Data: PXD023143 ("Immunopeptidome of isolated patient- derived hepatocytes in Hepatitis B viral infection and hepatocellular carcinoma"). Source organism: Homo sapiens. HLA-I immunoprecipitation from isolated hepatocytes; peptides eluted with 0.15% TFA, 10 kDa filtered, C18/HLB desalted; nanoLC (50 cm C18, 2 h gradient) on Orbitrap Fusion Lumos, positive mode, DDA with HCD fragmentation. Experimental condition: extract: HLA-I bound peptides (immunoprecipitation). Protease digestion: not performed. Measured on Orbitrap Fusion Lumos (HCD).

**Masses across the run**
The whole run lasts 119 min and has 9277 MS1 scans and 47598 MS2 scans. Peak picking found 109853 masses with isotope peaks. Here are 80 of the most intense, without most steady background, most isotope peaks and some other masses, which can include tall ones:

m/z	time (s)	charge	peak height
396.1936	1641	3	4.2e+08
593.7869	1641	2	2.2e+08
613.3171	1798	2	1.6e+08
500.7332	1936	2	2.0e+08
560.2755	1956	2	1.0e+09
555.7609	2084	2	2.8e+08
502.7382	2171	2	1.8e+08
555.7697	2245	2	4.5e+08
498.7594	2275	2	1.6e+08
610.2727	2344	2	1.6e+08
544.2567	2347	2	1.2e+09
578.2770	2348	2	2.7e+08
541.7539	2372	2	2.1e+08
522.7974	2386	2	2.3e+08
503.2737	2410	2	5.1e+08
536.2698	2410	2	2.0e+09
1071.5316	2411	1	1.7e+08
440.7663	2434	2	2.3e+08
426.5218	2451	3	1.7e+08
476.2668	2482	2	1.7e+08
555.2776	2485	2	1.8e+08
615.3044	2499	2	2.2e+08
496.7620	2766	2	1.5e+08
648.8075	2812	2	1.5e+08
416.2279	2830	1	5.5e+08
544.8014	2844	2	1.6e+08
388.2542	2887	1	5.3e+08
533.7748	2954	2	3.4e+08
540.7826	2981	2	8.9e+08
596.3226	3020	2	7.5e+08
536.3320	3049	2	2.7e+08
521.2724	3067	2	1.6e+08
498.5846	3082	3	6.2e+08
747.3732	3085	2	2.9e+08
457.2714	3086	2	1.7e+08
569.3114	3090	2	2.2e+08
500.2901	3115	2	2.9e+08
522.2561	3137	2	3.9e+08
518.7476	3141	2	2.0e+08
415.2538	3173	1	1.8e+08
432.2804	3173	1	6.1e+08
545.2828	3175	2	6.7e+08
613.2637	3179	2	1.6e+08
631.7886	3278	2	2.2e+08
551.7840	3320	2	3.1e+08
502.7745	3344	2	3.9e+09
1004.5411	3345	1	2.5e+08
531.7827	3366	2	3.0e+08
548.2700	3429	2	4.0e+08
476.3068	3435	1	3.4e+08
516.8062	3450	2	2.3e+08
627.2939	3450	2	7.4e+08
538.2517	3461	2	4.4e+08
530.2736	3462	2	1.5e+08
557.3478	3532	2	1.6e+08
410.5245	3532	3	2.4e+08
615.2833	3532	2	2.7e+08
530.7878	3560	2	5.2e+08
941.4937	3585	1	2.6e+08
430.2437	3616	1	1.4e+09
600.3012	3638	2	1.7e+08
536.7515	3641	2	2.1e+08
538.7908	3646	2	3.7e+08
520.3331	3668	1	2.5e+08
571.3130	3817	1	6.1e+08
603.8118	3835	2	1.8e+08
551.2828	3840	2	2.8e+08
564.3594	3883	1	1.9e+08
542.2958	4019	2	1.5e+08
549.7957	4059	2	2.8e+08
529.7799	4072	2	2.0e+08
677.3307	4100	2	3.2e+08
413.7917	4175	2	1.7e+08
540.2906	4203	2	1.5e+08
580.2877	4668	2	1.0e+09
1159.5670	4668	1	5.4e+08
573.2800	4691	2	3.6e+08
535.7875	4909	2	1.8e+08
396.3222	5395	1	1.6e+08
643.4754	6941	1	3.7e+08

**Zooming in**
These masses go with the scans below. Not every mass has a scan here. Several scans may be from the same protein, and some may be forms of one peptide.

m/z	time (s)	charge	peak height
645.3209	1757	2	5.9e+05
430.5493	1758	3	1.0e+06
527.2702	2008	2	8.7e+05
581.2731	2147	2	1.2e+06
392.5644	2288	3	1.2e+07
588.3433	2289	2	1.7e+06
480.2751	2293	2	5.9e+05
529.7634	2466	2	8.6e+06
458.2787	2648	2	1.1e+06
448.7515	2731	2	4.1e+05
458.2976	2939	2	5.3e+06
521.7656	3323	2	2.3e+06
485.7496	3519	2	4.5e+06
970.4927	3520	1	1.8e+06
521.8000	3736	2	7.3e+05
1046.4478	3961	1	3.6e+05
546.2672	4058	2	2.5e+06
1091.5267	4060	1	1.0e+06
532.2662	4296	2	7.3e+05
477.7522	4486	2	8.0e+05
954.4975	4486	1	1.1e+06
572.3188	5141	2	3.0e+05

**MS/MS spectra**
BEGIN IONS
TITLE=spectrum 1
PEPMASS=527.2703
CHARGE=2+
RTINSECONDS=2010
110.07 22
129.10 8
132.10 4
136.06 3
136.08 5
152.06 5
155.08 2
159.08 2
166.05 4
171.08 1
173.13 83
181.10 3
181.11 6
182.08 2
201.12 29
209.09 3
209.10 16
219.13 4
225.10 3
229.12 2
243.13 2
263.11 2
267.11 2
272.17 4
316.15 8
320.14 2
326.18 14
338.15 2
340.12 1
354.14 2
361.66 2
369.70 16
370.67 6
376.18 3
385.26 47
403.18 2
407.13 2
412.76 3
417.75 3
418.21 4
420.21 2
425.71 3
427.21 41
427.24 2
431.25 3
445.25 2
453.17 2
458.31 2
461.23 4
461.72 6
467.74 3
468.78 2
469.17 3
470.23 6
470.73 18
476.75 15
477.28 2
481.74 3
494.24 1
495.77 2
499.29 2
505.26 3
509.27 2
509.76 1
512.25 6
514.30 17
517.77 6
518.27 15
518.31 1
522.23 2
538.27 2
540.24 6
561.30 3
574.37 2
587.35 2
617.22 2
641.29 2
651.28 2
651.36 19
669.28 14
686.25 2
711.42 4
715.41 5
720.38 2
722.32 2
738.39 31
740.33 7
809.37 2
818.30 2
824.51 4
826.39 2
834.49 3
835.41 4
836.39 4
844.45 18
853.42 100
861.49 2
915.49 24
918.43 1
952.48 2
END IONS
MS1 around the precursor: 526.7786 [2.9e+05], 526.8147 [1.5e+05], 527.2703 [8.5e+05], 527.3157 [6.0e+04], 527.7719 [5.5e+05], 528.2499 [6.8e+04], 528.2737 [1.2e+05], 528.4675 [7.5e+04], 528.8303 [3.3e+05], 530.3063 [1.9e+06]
Ions assigned: 132.10 = y1+ | 385.26 = y3+ | 514.30 = y4+ | 651.36 = y5+ | 326.18 = y5++ | 738.39 = y6+ | 369.70 = y6++ | 853.42 = y7+ | 427.21 = y7++ | 952.48 = y8+ | 476.75 = y8++ | 201.12 = b2+ | 316.15 = b3+ | 403.18 = b4+ | 540.24 = b5+ | 669.28 = b6+ | 461.72 = b8++ | 720.38 = y6-H2O+ | 835.41 = y7-H2O+ | 836.39 = y7-NH3+ | 418.21 = y7-H2O++ | 467.74 = y8-H2O++ | 522.23 = b5-H2O+ | 173.13 = a2+ | 512.25 = a5+ | 641.29 = a6+ | 518.27 = parent-H2O++ | 225.10 = int SH | 267.11 = int HE | 340.12 = int DSH | 354.14 = int SHE | 469.17 = int DSHE | 110.07 = imm H
ID: TVDSHEPRL
Est. probability: 99%
Source protein: Jupiter microtubule associated homolog 2 (JPT2, Q9H910)
Probable second peptide in the scan: HAEQERVAL/2 at m/z 526.78, with 209.10 = b2+ | 338.15 = b3+ | 458.31 = y4+ | 587.35 = y5+ | 715.41 = y6+ | 844.45 = y7+ | 915.49 = y8+

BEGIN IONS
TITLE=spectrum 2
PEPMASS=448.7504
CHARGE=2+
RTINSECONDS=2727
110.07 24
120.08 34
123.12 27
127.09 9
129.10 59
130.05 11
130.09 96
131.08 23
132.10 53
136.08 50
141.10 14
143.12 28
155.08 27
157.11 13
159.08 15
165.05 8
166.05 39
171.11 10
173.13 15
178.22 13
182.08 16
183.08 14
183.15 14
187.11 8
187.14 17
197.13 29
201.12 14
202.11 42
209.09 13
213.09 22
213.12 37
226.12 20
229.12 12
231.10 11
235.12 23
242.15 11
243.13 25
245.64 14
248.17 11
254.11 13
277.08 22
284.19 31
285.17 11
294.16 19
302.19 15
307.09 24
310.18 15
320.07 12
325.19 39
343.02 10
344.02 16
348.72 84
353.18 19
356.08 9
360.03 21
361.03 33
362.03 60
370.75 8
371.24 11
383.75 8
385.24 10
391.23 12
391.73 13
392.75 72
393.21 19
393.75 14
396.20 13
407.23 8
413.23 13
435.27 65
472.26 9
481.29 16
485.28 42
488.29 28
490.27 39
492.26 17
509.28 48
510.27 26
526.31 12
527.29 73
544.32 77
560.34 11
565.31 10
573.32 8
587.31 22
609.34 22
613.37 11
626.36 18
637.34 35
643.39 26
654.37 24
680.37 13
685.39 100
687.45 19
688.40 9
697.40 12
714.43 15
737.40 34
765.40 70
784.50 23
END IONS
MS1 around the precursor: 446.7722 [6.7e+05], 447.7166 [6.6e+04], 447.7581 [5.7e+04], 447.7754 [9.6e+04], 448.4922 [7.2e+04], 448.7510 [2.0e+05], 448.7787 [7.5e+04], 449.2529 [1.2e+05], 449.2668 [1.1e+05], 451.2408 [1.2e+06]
Ions assigned: 132.10 = y1+ | 544.32 = y4+ | 643.39 = y5+ | 714.43 = y6+ | 183.08 = b2+ | 254.11 = b3+ | 353.18 = b4+ | 509.28 = b5+ | 637.34 = b6+ | 765.40 = b7+ | 242.15 = y2-H2O+ | 243.13 = y2-NH3+ | 526.31 = y4-H2O+ | 527.29 = y4-NH3+ | 626.36 = y5-NH3+ | 697.40 = y6-NH3+ | 492.26 = b5-NH3+ | 155.08 = a2+ | 226.12 = a3+ | 325.19 = a4+ | 481.29 = a5+ | 609.34 = a6+ | 413.23 = int RQQ
ID: (pyro)-QAAVRQQL
Est. probability: 99%
Source protein: Zinc finger protein 574 (ZNF574, Q6ZN55)

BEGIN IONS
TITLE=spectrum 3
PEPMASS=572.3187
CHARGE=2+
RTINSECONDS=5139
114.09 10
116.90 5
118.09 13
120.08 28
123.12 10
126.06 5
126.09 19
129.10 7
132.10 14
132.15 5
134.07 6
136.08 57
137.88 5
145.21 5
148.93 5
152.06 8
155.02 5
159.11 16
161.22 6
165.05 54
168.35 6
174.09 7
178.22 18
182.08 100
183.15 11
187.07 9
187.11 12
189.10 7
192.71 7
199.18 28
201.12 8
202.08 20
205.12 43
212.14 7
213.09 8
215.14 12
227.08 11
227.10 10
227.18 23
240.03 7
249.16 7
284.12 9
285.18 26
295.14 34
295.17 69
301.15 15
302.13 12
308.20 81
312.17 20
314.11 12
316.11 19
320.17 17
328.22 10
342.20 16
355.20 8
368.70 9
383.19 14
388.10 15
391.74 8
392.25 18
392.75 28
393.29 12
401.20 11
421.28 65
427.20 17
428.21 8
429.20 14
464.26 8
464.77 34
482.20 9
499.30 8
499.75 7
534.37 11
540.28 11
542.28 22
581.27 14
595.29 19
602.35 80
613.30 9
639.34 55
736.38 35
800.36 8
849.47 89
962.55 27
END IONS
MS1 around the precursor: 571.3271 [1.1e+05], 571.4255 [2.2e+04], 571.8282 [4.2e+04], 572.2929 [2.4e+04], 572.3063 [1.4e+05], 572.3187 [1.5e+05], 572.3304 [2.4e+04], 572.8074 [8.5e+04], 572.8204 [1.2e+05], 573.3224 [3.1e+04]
Ions assigned: 182.08 = y1+ | 295.17 = y2+ | 602.35 = y5+ | 227.18 = b2+ | 342.20 = b3+ | 542.28 = b5+ | 639.34 = b6+ | 736.38 = b7+ | 849.47 = b8+ | 962.55 = b9+ | 199.18 = a2+ | 308.20 = int PPI | 316.11 = int DAE | 421.28 = int PPIL | 429.20 = int LDAE | 136.08 = imm Y
ID: LLDAEPPILY
Est. probability: 99%
Source protein: Estrogen receptor (ESR1, P03372)

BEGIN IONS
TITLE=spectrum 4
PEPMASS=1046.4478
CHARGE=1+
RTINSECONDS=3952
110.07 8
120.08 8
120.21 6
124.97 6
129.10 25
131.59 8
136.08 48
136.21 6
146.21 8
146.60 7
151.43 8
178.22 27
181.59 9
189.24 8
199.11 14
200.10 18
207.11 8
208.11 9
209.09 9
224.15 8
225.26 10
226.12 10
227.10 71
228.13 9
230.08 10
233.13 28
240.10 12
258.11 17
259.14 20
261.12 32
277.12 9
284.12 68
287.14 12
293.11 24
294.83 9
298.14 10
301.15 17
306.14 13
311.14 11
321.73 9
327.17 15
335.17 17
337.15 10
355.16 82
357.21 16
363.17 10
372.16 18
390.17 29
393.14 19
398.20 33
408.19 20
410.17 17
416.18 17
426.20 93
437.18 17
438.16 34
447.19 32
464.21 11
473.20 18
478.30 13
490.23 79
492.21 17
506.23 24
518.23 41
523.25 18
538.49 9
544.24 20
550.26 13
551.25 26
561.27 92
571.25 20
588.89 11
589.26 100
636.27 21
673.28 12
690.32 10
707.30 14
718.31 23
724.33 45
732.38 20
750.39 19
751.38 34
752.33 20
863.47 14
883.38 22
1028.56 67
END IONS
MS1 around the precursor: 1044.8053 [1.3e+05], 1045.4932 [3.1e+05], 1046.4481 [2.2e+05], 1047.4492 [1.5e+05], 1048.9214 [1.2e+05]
Ions assigned: 883.38 = y8+ | 261.12 = b2+ | 390.17 = b3+ | 447.19 = b4+ | 518.23 = b5+ | 589.26 = b6+ | 752.33 = b7+ | 277.12 = y2-H2O+ | 571.25 = b6-H2O+ | 233.13 = a2+ | 490.23 = a5+ | 561.27 = a6+ | 724.33 = a7+ | 120.08 = imm F | 136.08 = imm Y
ID: YPEGAAYEF
Est. probability: 98%
Source protein: Estrogen receptor (ESR1, P03372)

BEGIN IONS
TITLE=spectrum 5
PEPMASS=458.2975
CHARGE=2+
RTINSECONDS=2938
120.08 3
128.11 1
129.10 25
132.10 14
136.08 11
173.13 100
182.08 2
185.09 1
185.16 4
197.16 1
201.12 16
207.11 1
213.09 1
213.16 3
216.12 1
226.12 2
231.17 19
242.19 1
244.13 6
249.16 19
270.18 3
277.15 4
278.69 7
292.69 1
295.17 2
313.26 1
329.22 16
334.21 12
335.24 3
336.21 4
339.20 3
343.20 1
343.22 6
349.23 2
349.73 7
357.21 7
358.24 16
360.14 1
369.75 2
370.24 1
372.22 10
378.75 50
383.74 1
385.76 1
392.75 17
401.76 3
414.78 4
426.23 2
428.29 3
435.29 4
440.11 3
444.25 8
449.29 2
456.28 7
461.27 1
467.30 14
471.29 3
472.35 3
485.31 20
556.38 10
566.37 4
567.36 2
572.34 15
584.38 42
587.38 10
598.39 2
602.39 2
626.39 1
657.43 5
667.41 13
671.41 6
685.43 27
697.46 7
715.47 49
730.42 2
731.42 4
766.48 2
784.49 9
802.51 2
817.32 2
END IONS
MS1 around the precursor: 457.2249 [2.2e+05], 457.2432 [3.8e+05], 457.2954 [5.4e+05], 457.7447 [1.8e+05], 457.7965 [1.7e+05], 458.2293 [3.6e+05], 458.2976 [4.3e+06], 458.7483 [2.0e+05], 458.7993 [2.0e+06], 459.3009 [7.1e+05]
Ions assigned: 132.10 = y1+ | 231.17 = y2+ | 472.35 = y4+ | 587.38 = y5+ | 715.47 = y6+ | 358.24 = y6++ | 414.78 = y7++ | 201.12 = b2+ | 329.22 = b3+ | 444.25 = b4+ | 572.34 = b5+ | 685.43 = b6+ | 343.22 = b6++ | 784.49 = b7+ | 392.75 = b7++ | 213.16 = y2-H2O+ | 697.46 = y6-H2O+ | 349.23 = y6-H2O++ | 349.73 = y6-NH3++ | 426.23 = b4-H2O+ | 667.41 = b6-H2O+ | 334.21 = b6-H2O++ | 766.48 = b7-H2O+ | 383.74 = b7-H2O++ | 173.13 = a2+ | 657.43 = a6+ | 449.29 = parent-H2O++ | 242.19 = int IK | 244.13 = int KD | 357.21 = int IKD | 372.22 = int KDK | 456.28 = int DKIV | 485.31 = int IKDK
ID: SIKDKIVL
Est. probability: 95%
Source protein: Vacuolar protein sorting-associated protein 41 homolog (VPS41, P49754)

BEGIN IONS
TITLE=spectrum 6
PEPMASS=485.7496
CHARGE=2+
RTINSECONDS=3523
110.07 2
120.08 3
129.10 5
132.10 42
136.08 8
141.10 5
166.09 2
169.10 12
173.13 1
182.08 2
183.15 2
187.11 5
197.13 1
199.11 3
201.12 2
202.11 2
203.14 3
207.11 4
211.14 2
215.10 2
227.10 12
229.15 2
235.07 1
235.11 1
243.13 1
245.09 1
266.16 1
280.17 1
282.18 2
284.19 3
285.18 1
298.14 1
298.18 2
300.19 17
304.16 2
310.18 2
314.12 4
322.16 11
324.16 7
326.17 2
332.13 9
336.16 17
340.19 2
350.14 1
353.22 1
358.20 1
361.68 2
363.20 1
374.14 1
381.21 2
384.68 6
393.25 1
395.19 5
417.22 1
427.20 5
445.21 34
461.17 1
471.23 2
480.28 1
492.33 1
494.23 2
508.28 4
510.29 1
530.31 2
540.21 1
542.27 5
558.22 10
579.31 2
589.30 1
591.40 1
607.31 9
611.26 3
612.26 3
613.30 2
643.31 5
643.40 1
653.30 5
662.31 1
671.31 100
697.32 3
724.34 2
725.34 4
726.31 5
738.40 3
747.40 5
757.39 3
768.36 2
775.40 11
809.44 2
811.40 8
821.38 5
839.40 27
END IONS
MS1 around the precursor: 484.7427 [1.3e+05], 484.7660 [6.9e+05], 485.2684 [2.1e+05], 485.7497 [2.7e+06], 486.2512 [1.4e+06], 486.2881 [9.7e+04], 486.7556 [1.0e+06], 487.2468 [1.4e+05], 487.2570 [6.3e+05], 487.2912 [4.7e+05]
Ions assigned: 132.10 = y1+ | 203.14 = y2+ | 300.19 = y3+ | 211.14 = b2+ | 298.18 = b3+ | 445.21 = b4+ | 542.27 = b5+ | 671.31 = b6+ | 768.36 = b7+ | 839.40 = b8+ | 282.18 = y3-H2O+ | 508.28 = y5-H2O+ | 280.17 = b3-H2O+ | 381.21 = b4-CH4SO+ | 427.20 = b4-H2O+ | 607.31 = b6-CH4SO+ | 653.30 = b6-H2O+ | 775.40 = b8-CH4SO+ | 821.38 = b8-H2O+ | 183.15 = a2+ | 417.22 = a4+ | 643.31 = a6+ | 811.40 = a8+ | 141.10 = int PA-CO | 169.10 = int PA | 199.11 = int PE-CO | 227.10 = int PE | 235.07 = int SM(ox) | 245.09 = int M(ox)P | 298.14 = int EPA | 314.12 = int PSM(ox)-H2O | 324.16 = int PEP | 332.13 = int PSM(ox) | 374.14 = int M(ox)PE | 395.19 = int PEPA | 461.17 = int SM(ox)PE | 558.22 = int PSM(ox)PE
ID: LPSM(ox)PEPAL
Est. probability: 95%
Source protein: MHC class II transactivator (CIITA, P33076)

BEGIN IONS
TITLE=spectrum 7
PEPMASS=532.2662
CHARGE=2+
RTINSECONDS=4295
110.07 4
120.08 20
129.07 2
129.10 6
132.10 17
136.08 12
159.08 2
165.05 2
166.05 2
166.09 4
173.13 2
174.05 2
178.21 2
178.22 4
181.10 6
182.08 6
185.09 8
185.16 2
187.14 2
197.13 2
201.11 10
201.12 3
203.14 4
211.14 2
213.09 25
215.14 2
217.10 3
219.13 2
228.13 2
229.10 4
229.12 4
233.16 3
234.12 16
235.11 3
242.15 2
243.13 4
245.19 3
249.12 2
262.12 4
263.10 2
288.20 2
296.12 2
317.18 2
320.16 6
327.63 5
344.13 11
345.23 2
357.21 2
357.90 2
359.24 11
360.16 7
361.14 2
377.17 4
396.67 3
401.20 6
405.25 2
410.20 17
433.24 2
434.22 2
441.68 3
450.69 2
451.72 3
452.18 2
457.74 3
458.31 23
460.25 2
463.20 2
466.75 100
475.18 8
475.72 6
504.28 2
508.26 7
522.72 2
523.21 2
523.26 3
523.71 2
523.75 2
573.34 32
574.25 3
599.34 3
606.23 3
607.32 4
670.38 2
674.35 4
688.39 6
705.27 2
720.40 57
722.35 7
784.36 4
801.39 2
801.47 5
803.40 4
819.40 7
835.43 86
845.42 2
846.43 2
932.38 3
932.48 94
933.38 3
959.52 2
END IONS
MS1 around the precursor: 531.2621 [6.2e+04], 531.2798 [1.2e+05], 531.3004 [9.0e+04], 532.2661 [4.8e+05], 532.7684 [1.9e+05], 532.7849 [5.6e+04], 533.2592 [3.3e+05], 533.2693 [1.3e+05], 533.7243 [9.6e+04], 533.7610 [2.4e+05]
Ions assigned: 132.10 = y1+ | 288.20 = y2+ | 359.24 = y3+ | 458.31 = y4+ | 573.34 = y5+ | 720.40 = y6+ | 835.43 = y7+ | 932.48 = y8+ | 466.75 = y8++ | 229.10 = b2+ | 344.13 = b3+ | 606.23 = b5+ | 457.74 = y8-H2O++ | 201.11 = a2+ | 523.26 = parent-H2O++ | 523.75 = parent-NH3++ | 185.09 = int PD-CO | 213.09 = int PD | 235.11 = int DF-CO | 263.10 = int DF | 360.16 = int PDF | 475.18 = int PDFD | 574.25 = int PDFDV | 120.08 = imm F
ID: MPDFDVARI
Est. probability: 99%
Source protein: DNA-directed RNA polymerase II subunit RPB1 (POLR2A, P24928)

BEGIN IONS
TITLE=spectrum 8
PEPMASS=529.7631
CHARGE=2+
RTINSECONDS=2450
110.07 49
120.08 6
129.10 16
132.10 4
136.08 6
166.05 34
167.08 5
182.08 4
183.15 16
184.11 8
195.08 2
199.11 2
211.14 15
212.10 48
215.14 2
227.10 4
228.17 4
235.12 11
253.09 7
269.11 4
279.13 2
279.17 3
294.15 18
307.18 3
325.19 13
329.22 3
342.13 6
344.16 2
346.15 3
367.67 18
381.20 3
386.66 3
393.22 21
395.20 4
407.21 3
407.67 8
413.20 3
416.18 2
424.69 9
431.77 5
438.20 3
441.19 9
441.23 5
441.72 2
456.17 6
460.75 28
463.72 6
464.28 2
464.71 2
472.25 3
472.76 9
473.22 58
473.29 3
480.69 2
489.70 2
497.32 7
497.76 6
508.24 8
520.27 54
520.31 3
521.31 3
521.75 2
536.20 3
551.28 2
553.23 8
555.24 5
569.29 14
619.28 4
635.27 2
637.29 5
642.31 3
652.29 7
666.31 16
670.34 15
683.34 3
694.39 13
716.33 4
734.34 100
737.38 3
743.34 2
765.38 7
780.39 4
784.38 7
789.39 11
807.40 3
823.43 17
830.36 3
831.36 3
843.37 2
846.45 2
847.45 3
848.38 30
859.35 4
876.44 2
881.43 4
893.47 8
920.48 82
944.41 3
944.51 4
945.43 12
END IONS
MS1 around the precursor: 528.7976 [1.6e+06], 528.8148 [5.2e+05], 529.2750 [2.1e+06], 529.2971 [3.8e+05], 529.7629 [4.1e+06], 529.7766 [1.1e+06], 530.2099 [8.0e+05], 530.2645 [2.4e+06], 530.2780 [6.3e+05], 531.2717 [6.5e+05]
Ions assigned: 166.05 = y1+ | 294.15 = y2+ | 393.22 = y3+ | 508.24 = y4+ | 637.29 = y5+ | 734.34 = y6+ | 367.67 = y6++ | 848.38 = y7+ | 424.69 = y7++ | 945.43 = y8+ | 473.22 = y8++ | 211.14 = b2+ | 325.19 = b3+ | 551.28 = b5+ | 666.31 = b6+ | 765.38 = b7+ | 893.47 = b8+ | 329.22 = y3-CH4SO+ | 619.28 = y5-H2O+ | 670.34 = y6-CH4SO+ | 716.33 = y6-H2O+ | 784.38 = y7-CH4SO+ | 830.36 = y7-H2O+ | 831.36 = y7-NH3+ | 416.18 = y7-NH3++ | 881.43 = y8-CH4SO+ | 464.71 = y8-NH3++ | 307.18 = b3-H2O+ | 876.44 = b8-NH3+ | 183.15 = a2+ | 737.38 = a7+ | 497.76 = parent-CH4SO++ | 184.11 = int PN-CO | 199.11 = int PE-CO | 212.10 = int PN | 227.10 = int PE | 228.17 = int VK | 342.13 = int PED | 438.20 = int PNPE | 456.17 = int NPED | 553.23 = int PNPED | 569.29 = int PEDVK | 652.29 = int PNPEDV
ID: LPNPEDVKM(ox)
Est. probability: 99%
Source protein: C4b-binding protein alpha chain (C4BPA, P04003)

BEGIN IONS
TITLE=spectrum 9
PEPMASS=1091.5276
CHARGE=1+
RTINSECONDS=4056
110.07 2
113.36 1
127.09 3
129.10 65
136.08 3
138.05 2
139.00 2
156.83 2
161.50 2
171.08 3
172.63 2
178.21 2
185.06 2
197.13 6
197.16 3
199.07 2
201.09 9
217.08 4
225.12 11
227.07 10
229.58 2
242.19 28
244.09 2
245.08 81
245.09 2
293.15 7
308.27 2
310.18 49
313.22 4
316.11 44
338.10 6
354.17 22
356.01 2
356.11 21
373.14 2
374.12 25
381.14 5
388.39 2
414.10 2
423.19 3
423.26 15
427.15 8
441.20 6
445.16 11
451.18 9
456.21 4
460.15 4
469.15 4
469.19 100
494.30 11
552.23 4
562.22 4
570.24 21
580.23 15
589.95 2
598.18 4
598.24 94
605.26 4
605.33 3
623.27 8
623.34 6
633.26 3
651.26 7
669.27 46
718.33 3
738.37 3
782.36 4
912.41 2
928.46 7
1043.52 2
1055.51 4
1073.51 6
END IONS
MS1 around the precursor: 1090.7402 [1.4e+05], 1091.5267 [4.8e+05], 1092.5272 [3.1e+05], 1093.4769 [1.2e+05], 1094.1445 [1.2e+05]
Ions assigned: 310.18 = y2+ | 423.26 = y3+ | 494.30 = y4+ | 623.34 = y5+ | 738.37 = y6+ | 225.12 = b2+ | 354.17 = b3+ | 469.19 = b4+ | 598.24 = b5+ | 669.27 = b6+ | 782.36 = b7+ | 605.33 = y5-H2O+ | 451.18 = b4-H2O+ | 580.23 = b5-H2O+ | 651.26 = b6-H2O+ | 197.13 = a2+ | 441.20 = a4+ | 570.24 = a5+ | 1073.51 = parent-H2O+ | 201.09 = int EA | 217.08 = int ED-CO | 227.07 = int ED-H2O | 242.19 = int LK | 245.08 = int ED | 313.22 = int ALK | 316.11 = int DEA | 356.11 = int EDE-H2O | 374.12 = int EDE | 445.16 = int EDEA | 136.08 = imm Y
ID: (pyro)-QLEDEALKY
Est. probability: 99%
Source protein: F-box/LRR-repeat protein 20 (FBXL20, Q96IG2)

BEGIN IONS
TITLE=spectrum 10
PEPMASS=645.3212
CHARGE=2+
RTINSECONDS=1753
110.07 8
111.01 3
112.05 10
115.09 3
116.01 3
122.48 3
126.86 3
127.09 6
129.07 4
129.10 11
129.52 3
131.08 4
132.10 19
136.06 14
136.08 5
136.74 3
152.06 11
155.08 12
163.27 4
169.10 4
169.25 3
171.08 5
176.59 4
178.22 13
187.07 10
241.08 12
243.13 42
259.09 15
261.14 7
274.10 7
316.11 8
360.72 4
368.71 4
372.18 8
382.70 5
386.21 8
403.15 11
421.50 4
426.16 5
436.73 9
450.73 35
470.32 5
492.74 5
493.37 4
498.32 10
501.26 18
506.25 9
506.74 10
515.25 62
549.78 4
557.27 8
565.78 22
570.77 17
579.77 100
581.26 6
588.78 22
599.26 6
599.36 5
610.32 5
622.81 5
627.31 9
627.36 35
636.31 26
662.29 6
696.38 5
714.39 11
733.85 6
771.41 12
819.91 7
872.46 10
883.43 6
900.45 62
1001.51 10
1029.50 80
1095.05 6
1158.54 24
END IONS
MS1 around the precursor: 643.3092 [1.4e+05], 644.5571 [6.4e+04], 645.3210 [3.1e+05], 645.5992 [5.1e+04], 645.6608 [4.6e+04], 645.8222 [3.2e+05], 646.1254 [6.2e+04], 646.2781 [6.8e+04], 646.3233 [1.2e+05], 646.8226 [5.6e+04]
Ions assigned: 132.10 = y1+ | 261.14 = y2+ | 498.32 = b4+ | 627.36 = b5+ | 714.39 = b6+ | 771.41 = b7+ | 386.21 = b7++ | 900.45 = b8+ | 450.73 = b8++ | 1029.50 = b9+ | 515.25 = b9++ | 1158.54 = b10+ | 579.77 = b10++ | 243.13 = y2-H2O+ | 372.18 = y3-H2O+ | 696.38 = b6-H2O+ | 883.43 = b8-NH3+ | 506.25 = b9-H2O++ | 506.74 = b9-NH3++ | 570.77 = b10-H2O++ | 470.32 = a4+ | 599.36 = a5+ | 872.46 = a8+ | 1001.51 = a9+ | 636.31 = parent-H2O++ | 187.07 = int GE | 241.08 = int EE-H2O | 259.09 = int EE | 274.10 = int ESG | 316.11 = int GEE | 403.15 = int ESGE
ID: KRNVESGEEEL
Est. probability: 98%
Source protein: Serine/threonine-protein phosphatase PGAM5, mitochondrial (PGAM5, Q96HS1)

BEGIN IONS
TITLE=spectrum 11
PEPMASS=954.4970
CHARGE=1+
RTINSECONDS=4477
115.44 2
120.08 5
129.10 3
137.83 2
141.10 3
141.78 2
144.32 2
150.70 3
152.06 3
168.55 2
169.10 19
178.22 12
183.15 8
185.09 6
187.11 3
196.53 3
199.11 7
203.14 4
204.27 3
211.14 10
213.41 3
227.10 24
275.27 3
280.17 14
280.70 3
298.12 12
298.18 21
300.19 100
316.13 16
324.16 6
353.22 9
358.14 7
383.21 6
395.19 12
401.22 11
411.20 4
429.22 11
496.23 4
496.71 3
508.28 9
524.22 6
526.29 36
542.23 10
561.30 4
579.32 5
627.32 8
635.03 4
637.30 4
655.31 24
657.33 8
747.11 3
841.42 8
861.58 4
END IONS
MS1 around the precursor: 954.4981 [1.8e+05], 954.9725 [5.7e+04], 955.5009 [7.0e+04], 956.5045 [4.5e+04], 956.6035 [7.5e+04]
Against scan 6, the neutral mass is about 15.99 Da lighter. The peaks in common include that scan's b2+, b3+, y2+ and y3+. Shifted by that mass: that scan's b4+ to 429.22, b6+ to 655.31.
Ions assigned: 203.14 = y2+ | 300.19 = y3+ | 526.29 = y5+ | 657.33 = y6+ | 841.42 = y8+ | 211.14 = b2+ | 298.18 = b3+ | 429.22 = b4+ | 655.31 = b6+ | 508.28 = y5-H2O+ | 411.20 = b4-H2O+ | 637.30 = b6-H2O+ | 183.15 = a2+ | 401.22 = a4+ | 627.32 = a6+ | 141.10 = int PA-CO | 169.10 = int PA | 185.09 = int PS | 199.11 = int PE-CO | 227.10 = int PE | 298.12 = int PSM-H2O | 316.13 = int PSM | 324.16 = int PEP | 358.14 = int MPE | 395.19 = int PEPA | 542.23 = int PSMPE
ID: LPSMPEPAL
Est. probability: 99%
Source protein: MHC class II transactivator (CIITA, P33076)

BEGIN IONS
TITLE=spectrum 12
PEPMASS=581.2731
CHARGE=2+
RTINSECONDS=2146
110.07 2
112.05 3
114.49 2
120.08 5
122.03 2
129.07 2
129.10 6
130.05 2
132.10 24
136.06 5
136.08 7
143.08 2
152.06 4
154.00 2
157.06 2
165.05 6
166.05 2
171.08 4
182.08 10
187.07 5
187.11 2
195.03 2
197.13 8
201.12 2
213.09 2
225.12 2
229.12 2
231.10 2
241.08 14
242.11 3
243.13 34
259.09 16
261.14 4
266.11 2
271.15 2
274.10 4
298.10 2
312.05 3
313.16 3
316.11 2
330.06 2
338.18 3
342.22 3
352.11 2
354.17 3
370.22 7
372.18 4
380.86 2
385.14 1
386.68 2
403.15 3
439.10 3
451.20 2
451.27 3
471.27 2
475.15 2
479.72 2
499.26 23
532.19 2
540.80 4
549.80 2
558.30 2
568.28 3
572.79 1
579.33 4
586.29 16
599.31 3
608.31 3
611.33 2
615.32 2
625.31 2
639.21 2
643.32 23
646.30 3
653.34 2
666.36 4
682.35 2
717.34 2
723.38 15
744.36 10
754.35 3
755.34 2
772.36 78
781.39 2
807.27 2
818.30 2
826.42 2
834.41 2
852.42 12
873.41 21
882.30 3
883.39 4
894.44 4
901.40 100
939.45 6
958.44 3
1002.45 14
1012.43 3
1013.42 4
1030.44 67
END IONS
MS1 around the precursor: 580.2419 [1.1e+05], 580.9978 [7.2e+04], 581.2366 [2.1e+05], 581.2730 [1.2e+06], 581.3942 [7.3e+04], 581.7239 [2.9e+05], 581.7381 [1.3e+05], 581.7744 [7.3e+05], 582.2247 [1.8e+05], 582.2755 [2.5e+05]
Relative to scan 10, this peptide measures about 128.10 Da lighter. The peaks in common include scan 10's y1+ and y2+. Moved by the same mass: that scan's b4+ to 370.22 (b3+ here), b5+ to 499.26 (b4+ here), b6+ to 586.29 (b5+ here), b7+ to 643.32 (b6+ here), b8+ to 772.36 (b7+ here).
Ions assigned: 132.10 = y1+ | 261.14 = y2+ | 271.15 = b2+ | 370.22 = b3+ | 499.26 = b4+ | 586.29 = b5+ | 643.32 = b6+ | 772.36 = b7+ | 386.68 = b7++ | 901.40 = b8+ | 451.20 = b8++ | 1030.44 = b9+ | 243.13 = y2-H2O+ | 372.18 = y3-H2O+ | 568.28 = b5-H2O+ | 625.31 = b6-H2O+ | 313.16 = b6-H2O++ | 754.35 = b7-H2O+ | 755.34 = b7-NH3+ | 883.39 = b8-H2O+ | 1012.43 = b9-H2O+ | 1013.42 = b9-NH3+ | 342.22 = a3+ | 471.27 = a4+ | 558.30 = a5+ | 615.32 = a6+ | 744.36 = a7+ | 873.41 = a8+ | 1002.45 = a9+ | 187.07 = int GE | 201.12 = int VE-CO | 229.12 = int VE | 231.10 = int EE-CO | 241.08 = int EE-H2O | 259.09 = int EE | 274.10 = int ESG | 298.10 = int GEE-H2O | 316.11 = int GEE | 403.15 = int ESGE
ID: RNVESGEEEL
Est. probability: 99%
Source protein: Serine/threonine-protein phosphatase PGAM5, mitochondrial (PGAM5, Q96HS1)

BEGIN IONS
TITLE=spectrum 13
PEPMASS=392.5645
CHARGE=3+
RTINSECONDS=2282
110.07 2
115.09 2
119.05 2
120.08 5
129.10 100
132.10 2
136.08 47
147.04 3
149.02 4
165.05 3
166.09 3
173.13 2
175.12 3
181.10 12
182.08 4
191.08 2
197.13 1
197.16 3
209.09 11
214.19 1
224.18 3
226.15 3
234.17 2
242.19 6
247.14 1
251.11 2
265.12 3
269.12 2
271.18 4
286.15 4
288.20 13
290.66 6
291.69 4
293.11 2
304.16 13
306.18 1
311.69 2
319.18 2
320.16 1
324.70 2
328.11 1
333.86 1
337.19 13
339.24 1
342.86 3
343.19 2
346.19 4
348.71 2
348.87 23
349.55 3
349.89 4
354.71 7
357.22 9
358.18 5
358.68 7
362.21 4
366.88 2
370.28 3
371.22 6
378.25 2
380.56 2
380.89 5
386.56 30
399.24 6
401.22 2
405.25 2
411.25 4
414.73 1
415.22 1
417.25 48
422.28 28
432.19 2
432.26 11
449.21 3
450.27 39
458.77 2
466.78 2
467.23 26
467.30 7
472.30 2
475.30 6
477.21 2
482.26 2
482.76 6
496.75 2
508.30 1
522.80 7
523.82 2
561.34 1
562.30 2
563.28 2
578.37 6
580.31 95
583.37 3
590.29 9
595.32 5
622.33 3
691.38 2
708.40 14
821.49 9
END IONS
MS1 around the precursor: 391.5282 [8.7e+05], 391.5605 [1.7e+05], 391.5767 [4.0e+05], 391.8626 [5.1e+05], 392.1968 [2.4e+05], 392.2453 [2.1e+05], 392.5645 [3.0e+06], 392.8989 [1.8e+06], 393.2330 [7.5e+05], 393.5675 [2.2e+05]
Ions assigned: 132.10 = y1+ | 288.20 = y2+ | 417.25 = y3+ | 580.31 = y4+ | 290.66 = y4++ | 708.40 = y5+ | 354.71 = y5++ | 821.49 = y6+ | 411.25 = y6++ | 475.30 = y7++ | 523.82 = y8++ | 349.55 = y8+++ | 522.80 = b8++ | 271.18 = y2-NH3+ | 399.24 = y3-H2O+ | 562.30 = y4-H2O+ | 563.28 = y4-NH3+ | 691.38 = y5-NH3+ | 346.19 = y5-NH3++ | 466.78 = y7-NH3++ | 209.09 = b2-H2O+ | 337.19 = b3-H2O+ | 450.27 = b4-H2O+ | 578.37 = b5-H2O+ | 371.22 = b6-H2O++ | 386.56 = parent-H2O+++ | 214.19 = int KL-CO | 226.15 = int PK | 242.19 = int KL | 265.12 = int YE-CO | 286.15 = int ER | 293.11 = int YE | 339.24 = int PKL | 370.28 = int KLK | 405.25 = int LKY | 449.21 = int YER | 136.08 = imm Y
ID: EPKLKYERL
Est. probability: 99%
Source protein: Vacuolar protein sorting-associated protein 41 homolog (VPS41, P49754)

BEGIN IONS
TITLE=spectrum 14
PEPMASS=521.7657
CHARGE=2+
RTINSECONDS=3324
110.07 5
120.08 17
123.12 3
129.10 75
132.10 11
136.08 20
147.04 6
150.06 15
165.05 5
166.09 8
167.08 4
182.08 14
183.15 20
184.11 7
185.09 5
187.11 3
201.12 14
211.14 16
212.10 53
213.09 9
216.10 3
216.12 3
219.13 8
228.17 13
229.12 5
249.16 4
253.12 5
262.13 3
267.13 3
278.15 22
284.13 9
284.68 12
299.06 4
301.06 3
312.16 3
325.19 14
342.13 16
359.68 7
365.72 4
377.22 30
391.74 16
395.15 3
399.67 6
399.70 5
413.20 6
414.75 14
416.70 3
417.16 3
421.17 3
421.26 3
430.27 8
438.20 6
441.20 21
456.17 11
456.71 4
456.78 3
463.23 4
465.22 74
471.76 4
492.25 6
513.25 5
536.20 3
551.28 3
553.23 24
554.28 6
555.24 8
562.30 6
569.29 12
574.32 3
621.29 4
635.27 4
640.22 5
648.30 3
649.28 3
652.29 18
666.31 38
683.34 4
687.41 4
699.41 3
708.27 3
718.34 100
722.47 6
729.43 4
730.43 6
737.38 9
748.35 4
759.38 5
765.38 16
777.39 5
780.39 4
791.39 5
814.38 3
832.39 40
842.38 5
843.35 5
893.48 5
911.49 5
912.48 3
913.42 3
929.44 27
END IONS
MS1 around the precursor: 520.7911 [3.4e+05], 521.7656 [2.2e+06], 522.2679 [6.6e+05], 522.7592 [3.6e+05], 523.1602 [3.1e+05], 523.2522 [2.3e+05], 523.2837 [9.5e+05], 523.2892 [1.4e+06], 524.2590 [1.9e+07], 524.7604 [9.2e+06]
Compared with scan 8, the neutral mass is about 15.99 Da lighter. The peaks in common include scan 8's b2+, b3+, b5+, b6+, b7+ and b8+. Shifted by that mass: that scan's y1+ to 150.06, y2+ to 278.15, y3+ to 377.22, y4+ to 492.25, y5+ to 621.29.
Ions assigned: 150.06 = y1+ | 278.15 = y2+ | 377.22 = y3+ | 492.25 = y4+ | 621.29 = y5+ | 718.34 = y6+ | 359.68 = y6++ | 832.39 = y7+ | 416.70 = y7++ | 929.44 = y8+ | 465.22 = y8++ | 211.14 = b2+ | 325.19 = b3+ | 551.28 = b5+ | 666.31 = b6+ | 765.38 = b7+ | 893.48 = b8+ | 814.38 = y7-H2O+ | 456.71 = y8-NH3++ | 648.30 = b6-H2O+ | 649.28 = b6-NH3+ | 748.35 = b7-NH3+ | 183.15 = a2+ | 737.38 = a7+ | 513.25 = parent-NH3++ | 184.11 = int PN-CO | 212.10 = int PN | 228.17 = int VK | 342.13 = int PED | 438.20 = int PNPE | 441.20 = int PEDV | 456.17 = int NPED | 553.23 = int PNPED | 569.29 = int PEDVK | 652.29 = int PNPEDV
ID: LPNPEDVKM
Est. probability: 99%
Source protein: C4b-binding protein alpha chain (C4BPA, P04003)

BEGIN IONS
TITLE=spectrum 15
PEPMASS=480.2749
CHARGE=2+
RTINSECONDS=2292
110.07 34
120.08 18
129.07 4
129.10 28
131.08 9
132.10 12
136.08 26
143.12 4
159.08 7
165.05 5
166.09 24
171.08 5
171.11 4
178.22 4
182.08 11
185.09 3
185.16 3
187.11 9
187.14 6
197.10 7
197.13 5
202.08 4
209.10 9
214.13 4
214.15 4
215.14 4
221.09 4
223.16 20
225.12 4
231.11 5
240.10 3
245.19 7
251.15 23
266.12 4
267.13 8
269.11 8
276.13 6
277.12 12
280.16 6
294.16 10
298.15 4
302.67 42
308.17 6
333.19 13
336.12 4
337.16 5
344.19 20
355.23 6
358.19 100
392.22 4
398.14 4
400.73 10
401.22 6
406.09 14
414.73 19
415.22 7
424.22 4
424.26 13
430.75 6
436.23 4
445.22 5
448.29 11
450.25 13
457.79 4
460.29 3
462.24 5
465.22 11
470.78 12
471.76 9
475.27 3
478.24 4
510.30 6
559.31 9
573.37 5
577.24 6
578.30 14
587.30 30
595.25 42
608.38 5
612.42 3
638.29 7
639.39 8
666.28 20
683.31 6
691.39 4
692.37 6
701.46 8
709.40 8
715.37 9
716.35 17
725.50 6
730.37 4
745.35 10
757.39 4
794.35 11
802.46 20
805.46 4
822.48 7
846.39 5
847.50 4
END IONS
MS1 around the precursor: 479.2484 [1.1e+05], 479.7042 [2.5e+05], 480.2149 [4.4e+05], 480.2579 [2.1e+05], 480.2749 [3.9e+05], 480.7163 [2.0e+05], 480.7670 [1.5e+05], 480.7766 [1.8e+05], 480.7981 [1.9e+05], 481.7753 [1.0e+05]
Ions assigned: 132.10 = y1+ | 245.19 = y2+ | 510.30 = y4+ | 709.40 = y6+ | 822.48 = y7+ | 251.15 = b2+ | 450.25 = b4+ | 587.30 = b5+ | 294.16 = b5++ | 715.37 = b6+ | 358.19 = b6++ | 414.73 = b7++ | 355.23 = y3-H2O+ | 692.37 = y6-NH3+ | 805.46 = y7-NH3+ | 223.16 = a2+ | 559.31 = a5+ | 471.76 = parent-NH3++ | 337.16 = int AQH | 465.22 = int AQHQ | 110.07 = imm H
ID: HLAQHQLL
Est. probability: 99%
Source protein: Zinc finger protein 689 (ZNF689, Q96CS4)
Probable second peptide in the scan: HAVGDDAQF/2 at m/z 480.21, with 166.09 = y1+ | 209.10 = b2+ | 308.17 = b3+ | 595.25 = b6+ | 666.28 = b7+ | 794.35 = b8+

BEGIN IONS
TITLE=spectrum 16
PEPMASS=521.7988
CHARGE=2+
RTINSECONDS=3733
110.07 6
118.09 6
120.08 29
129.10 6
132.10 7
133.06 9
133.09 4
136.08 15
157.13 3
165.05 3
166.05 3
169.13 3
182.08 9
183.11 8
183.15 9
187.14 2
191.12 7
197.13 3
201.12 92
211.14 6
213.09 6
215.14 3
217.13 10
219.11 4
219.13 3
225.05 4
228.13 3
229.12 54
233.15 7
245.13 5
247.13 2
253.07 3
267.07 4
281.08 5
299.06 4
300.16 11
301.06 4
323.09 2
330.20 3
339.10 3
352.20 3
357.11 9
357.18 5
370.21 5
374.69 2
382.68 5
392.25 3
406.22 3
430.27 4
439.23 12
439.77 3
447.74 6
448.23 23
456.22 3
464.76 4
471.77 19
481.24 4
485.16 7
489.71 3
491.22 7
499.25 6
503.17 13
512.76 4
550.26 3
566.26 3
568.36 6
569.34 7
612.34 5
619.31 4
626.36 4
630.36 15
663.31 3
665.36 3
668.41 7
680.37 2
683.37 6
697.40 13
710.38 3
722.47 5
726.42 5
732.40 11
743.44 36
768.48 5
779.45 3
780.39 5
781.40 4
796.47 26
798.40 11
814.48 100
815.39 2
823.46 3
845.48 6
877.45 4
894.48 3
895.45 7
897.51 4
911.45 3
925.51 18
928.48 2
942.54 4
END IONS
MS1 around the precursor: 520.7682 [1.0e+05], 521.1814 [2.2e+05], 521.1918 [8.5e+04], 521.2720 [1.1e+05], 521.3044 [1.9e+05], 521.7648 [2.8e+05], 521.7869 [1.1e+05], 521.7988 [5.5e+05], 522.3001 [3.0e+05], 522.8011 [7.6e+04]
Ions assigned: 118.09 = y1+ | 247.13 = y2+ | 630.36 = y5+ | 743.44 = y6+ | 814.48 = y7+ | 229.12 = b2+ | 300.16 = b3+ | 569.34 = b5+ | 668.41 = b6+ | 796.47 = b7+ | 925.51 = b8+ | 357.18 = y3-H2O+ | 726.42 = y6-NH3+ | 779.45 = b7-NH3+ | 201.12 = a2+ | 768.48 = a7+ | 897.51 = a8+ | 228.13 = int VQ
ID: DLALRVQEV
Est. probability: 99%
Source protein: CAP-Gly domain-containing linker protein 1 (CLIP1, P30622)

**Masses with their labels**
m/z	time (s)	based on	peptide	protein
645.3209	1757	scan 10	KRNVESGEEEL	PGAM5
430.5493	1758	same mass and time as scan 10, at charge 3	KRNVESGEEEL	PGAM5
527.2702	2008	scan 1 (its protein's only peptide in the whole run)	TVDSHEPRL	JPT2 (rests on one peptide)
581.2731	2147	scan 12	RNVESGEEEL	PGAM5
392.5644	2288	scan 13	EPKLKYERL	VPS41
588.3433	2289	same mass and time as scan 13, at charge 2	EPKLKYERL	VPS41
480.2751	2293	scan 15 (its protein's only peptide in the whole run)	HLAQHQLL	ZNF689 (rests on one peptide)
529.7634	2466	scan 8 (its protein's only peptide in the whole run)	LPNPEDVKM(ox)	C4BPA (rests on one peptide)
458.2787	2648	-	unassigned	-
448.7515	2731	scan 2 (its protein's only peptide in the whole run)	(pyro)-QAAVRQQL	ZNF574 (rests on one peptide)
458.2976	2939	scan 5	SIKDKIVL	VPS41
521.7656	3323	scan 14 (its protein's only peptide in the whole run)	LPNPEDVKM	C4BPA (rests on one peptide)
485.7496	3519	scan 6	LPSM(ox)PEPAL	CIITA
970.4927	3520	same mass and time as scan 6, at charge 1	LPSM(ox)PEPAL	CIITA
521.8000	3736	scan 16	DLALRVQEV	CLIP1
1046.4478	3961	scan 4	YPEGAAYEF	ESR1
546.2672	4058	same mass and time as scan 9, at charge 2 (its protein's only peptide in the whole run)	(pyro)-QLEDEALKY	FBXL20 (rests on one peptide)
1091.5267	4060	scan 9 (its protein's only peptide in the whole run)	(pyro)-QLEDEALKY	FBXL20 (rests on one peptide)
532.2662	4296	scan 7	MPDFDVARI	POLR2A
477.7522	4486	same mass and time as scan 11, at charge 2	LPSMPEPAL	CIITA
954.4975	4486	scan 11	LPSMPEPAL	CIITA
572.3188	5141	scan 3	LLDAEPPILY	ESR1

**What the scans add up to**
- Scans 3 and 4: 2 peptides of Estrogen receptor (ESR1, P03372). These scans cover residues 54-62 and 319-328 of its 595 residues.
- Scans 5 and 13: 2 peptides of Vacuolar protein sorting-associated protein 41 homolog (VPS41, P49754). These scans cover residues 27-35 and 551-558 of its 854 residues.
- Scans 10 and 12: 2 peptides of Serine/threonine-protein phosphatase PGAM5, mitochondrial (PGAM5, Q96HS1). These scans cover residues 75-85 of its 289 residues.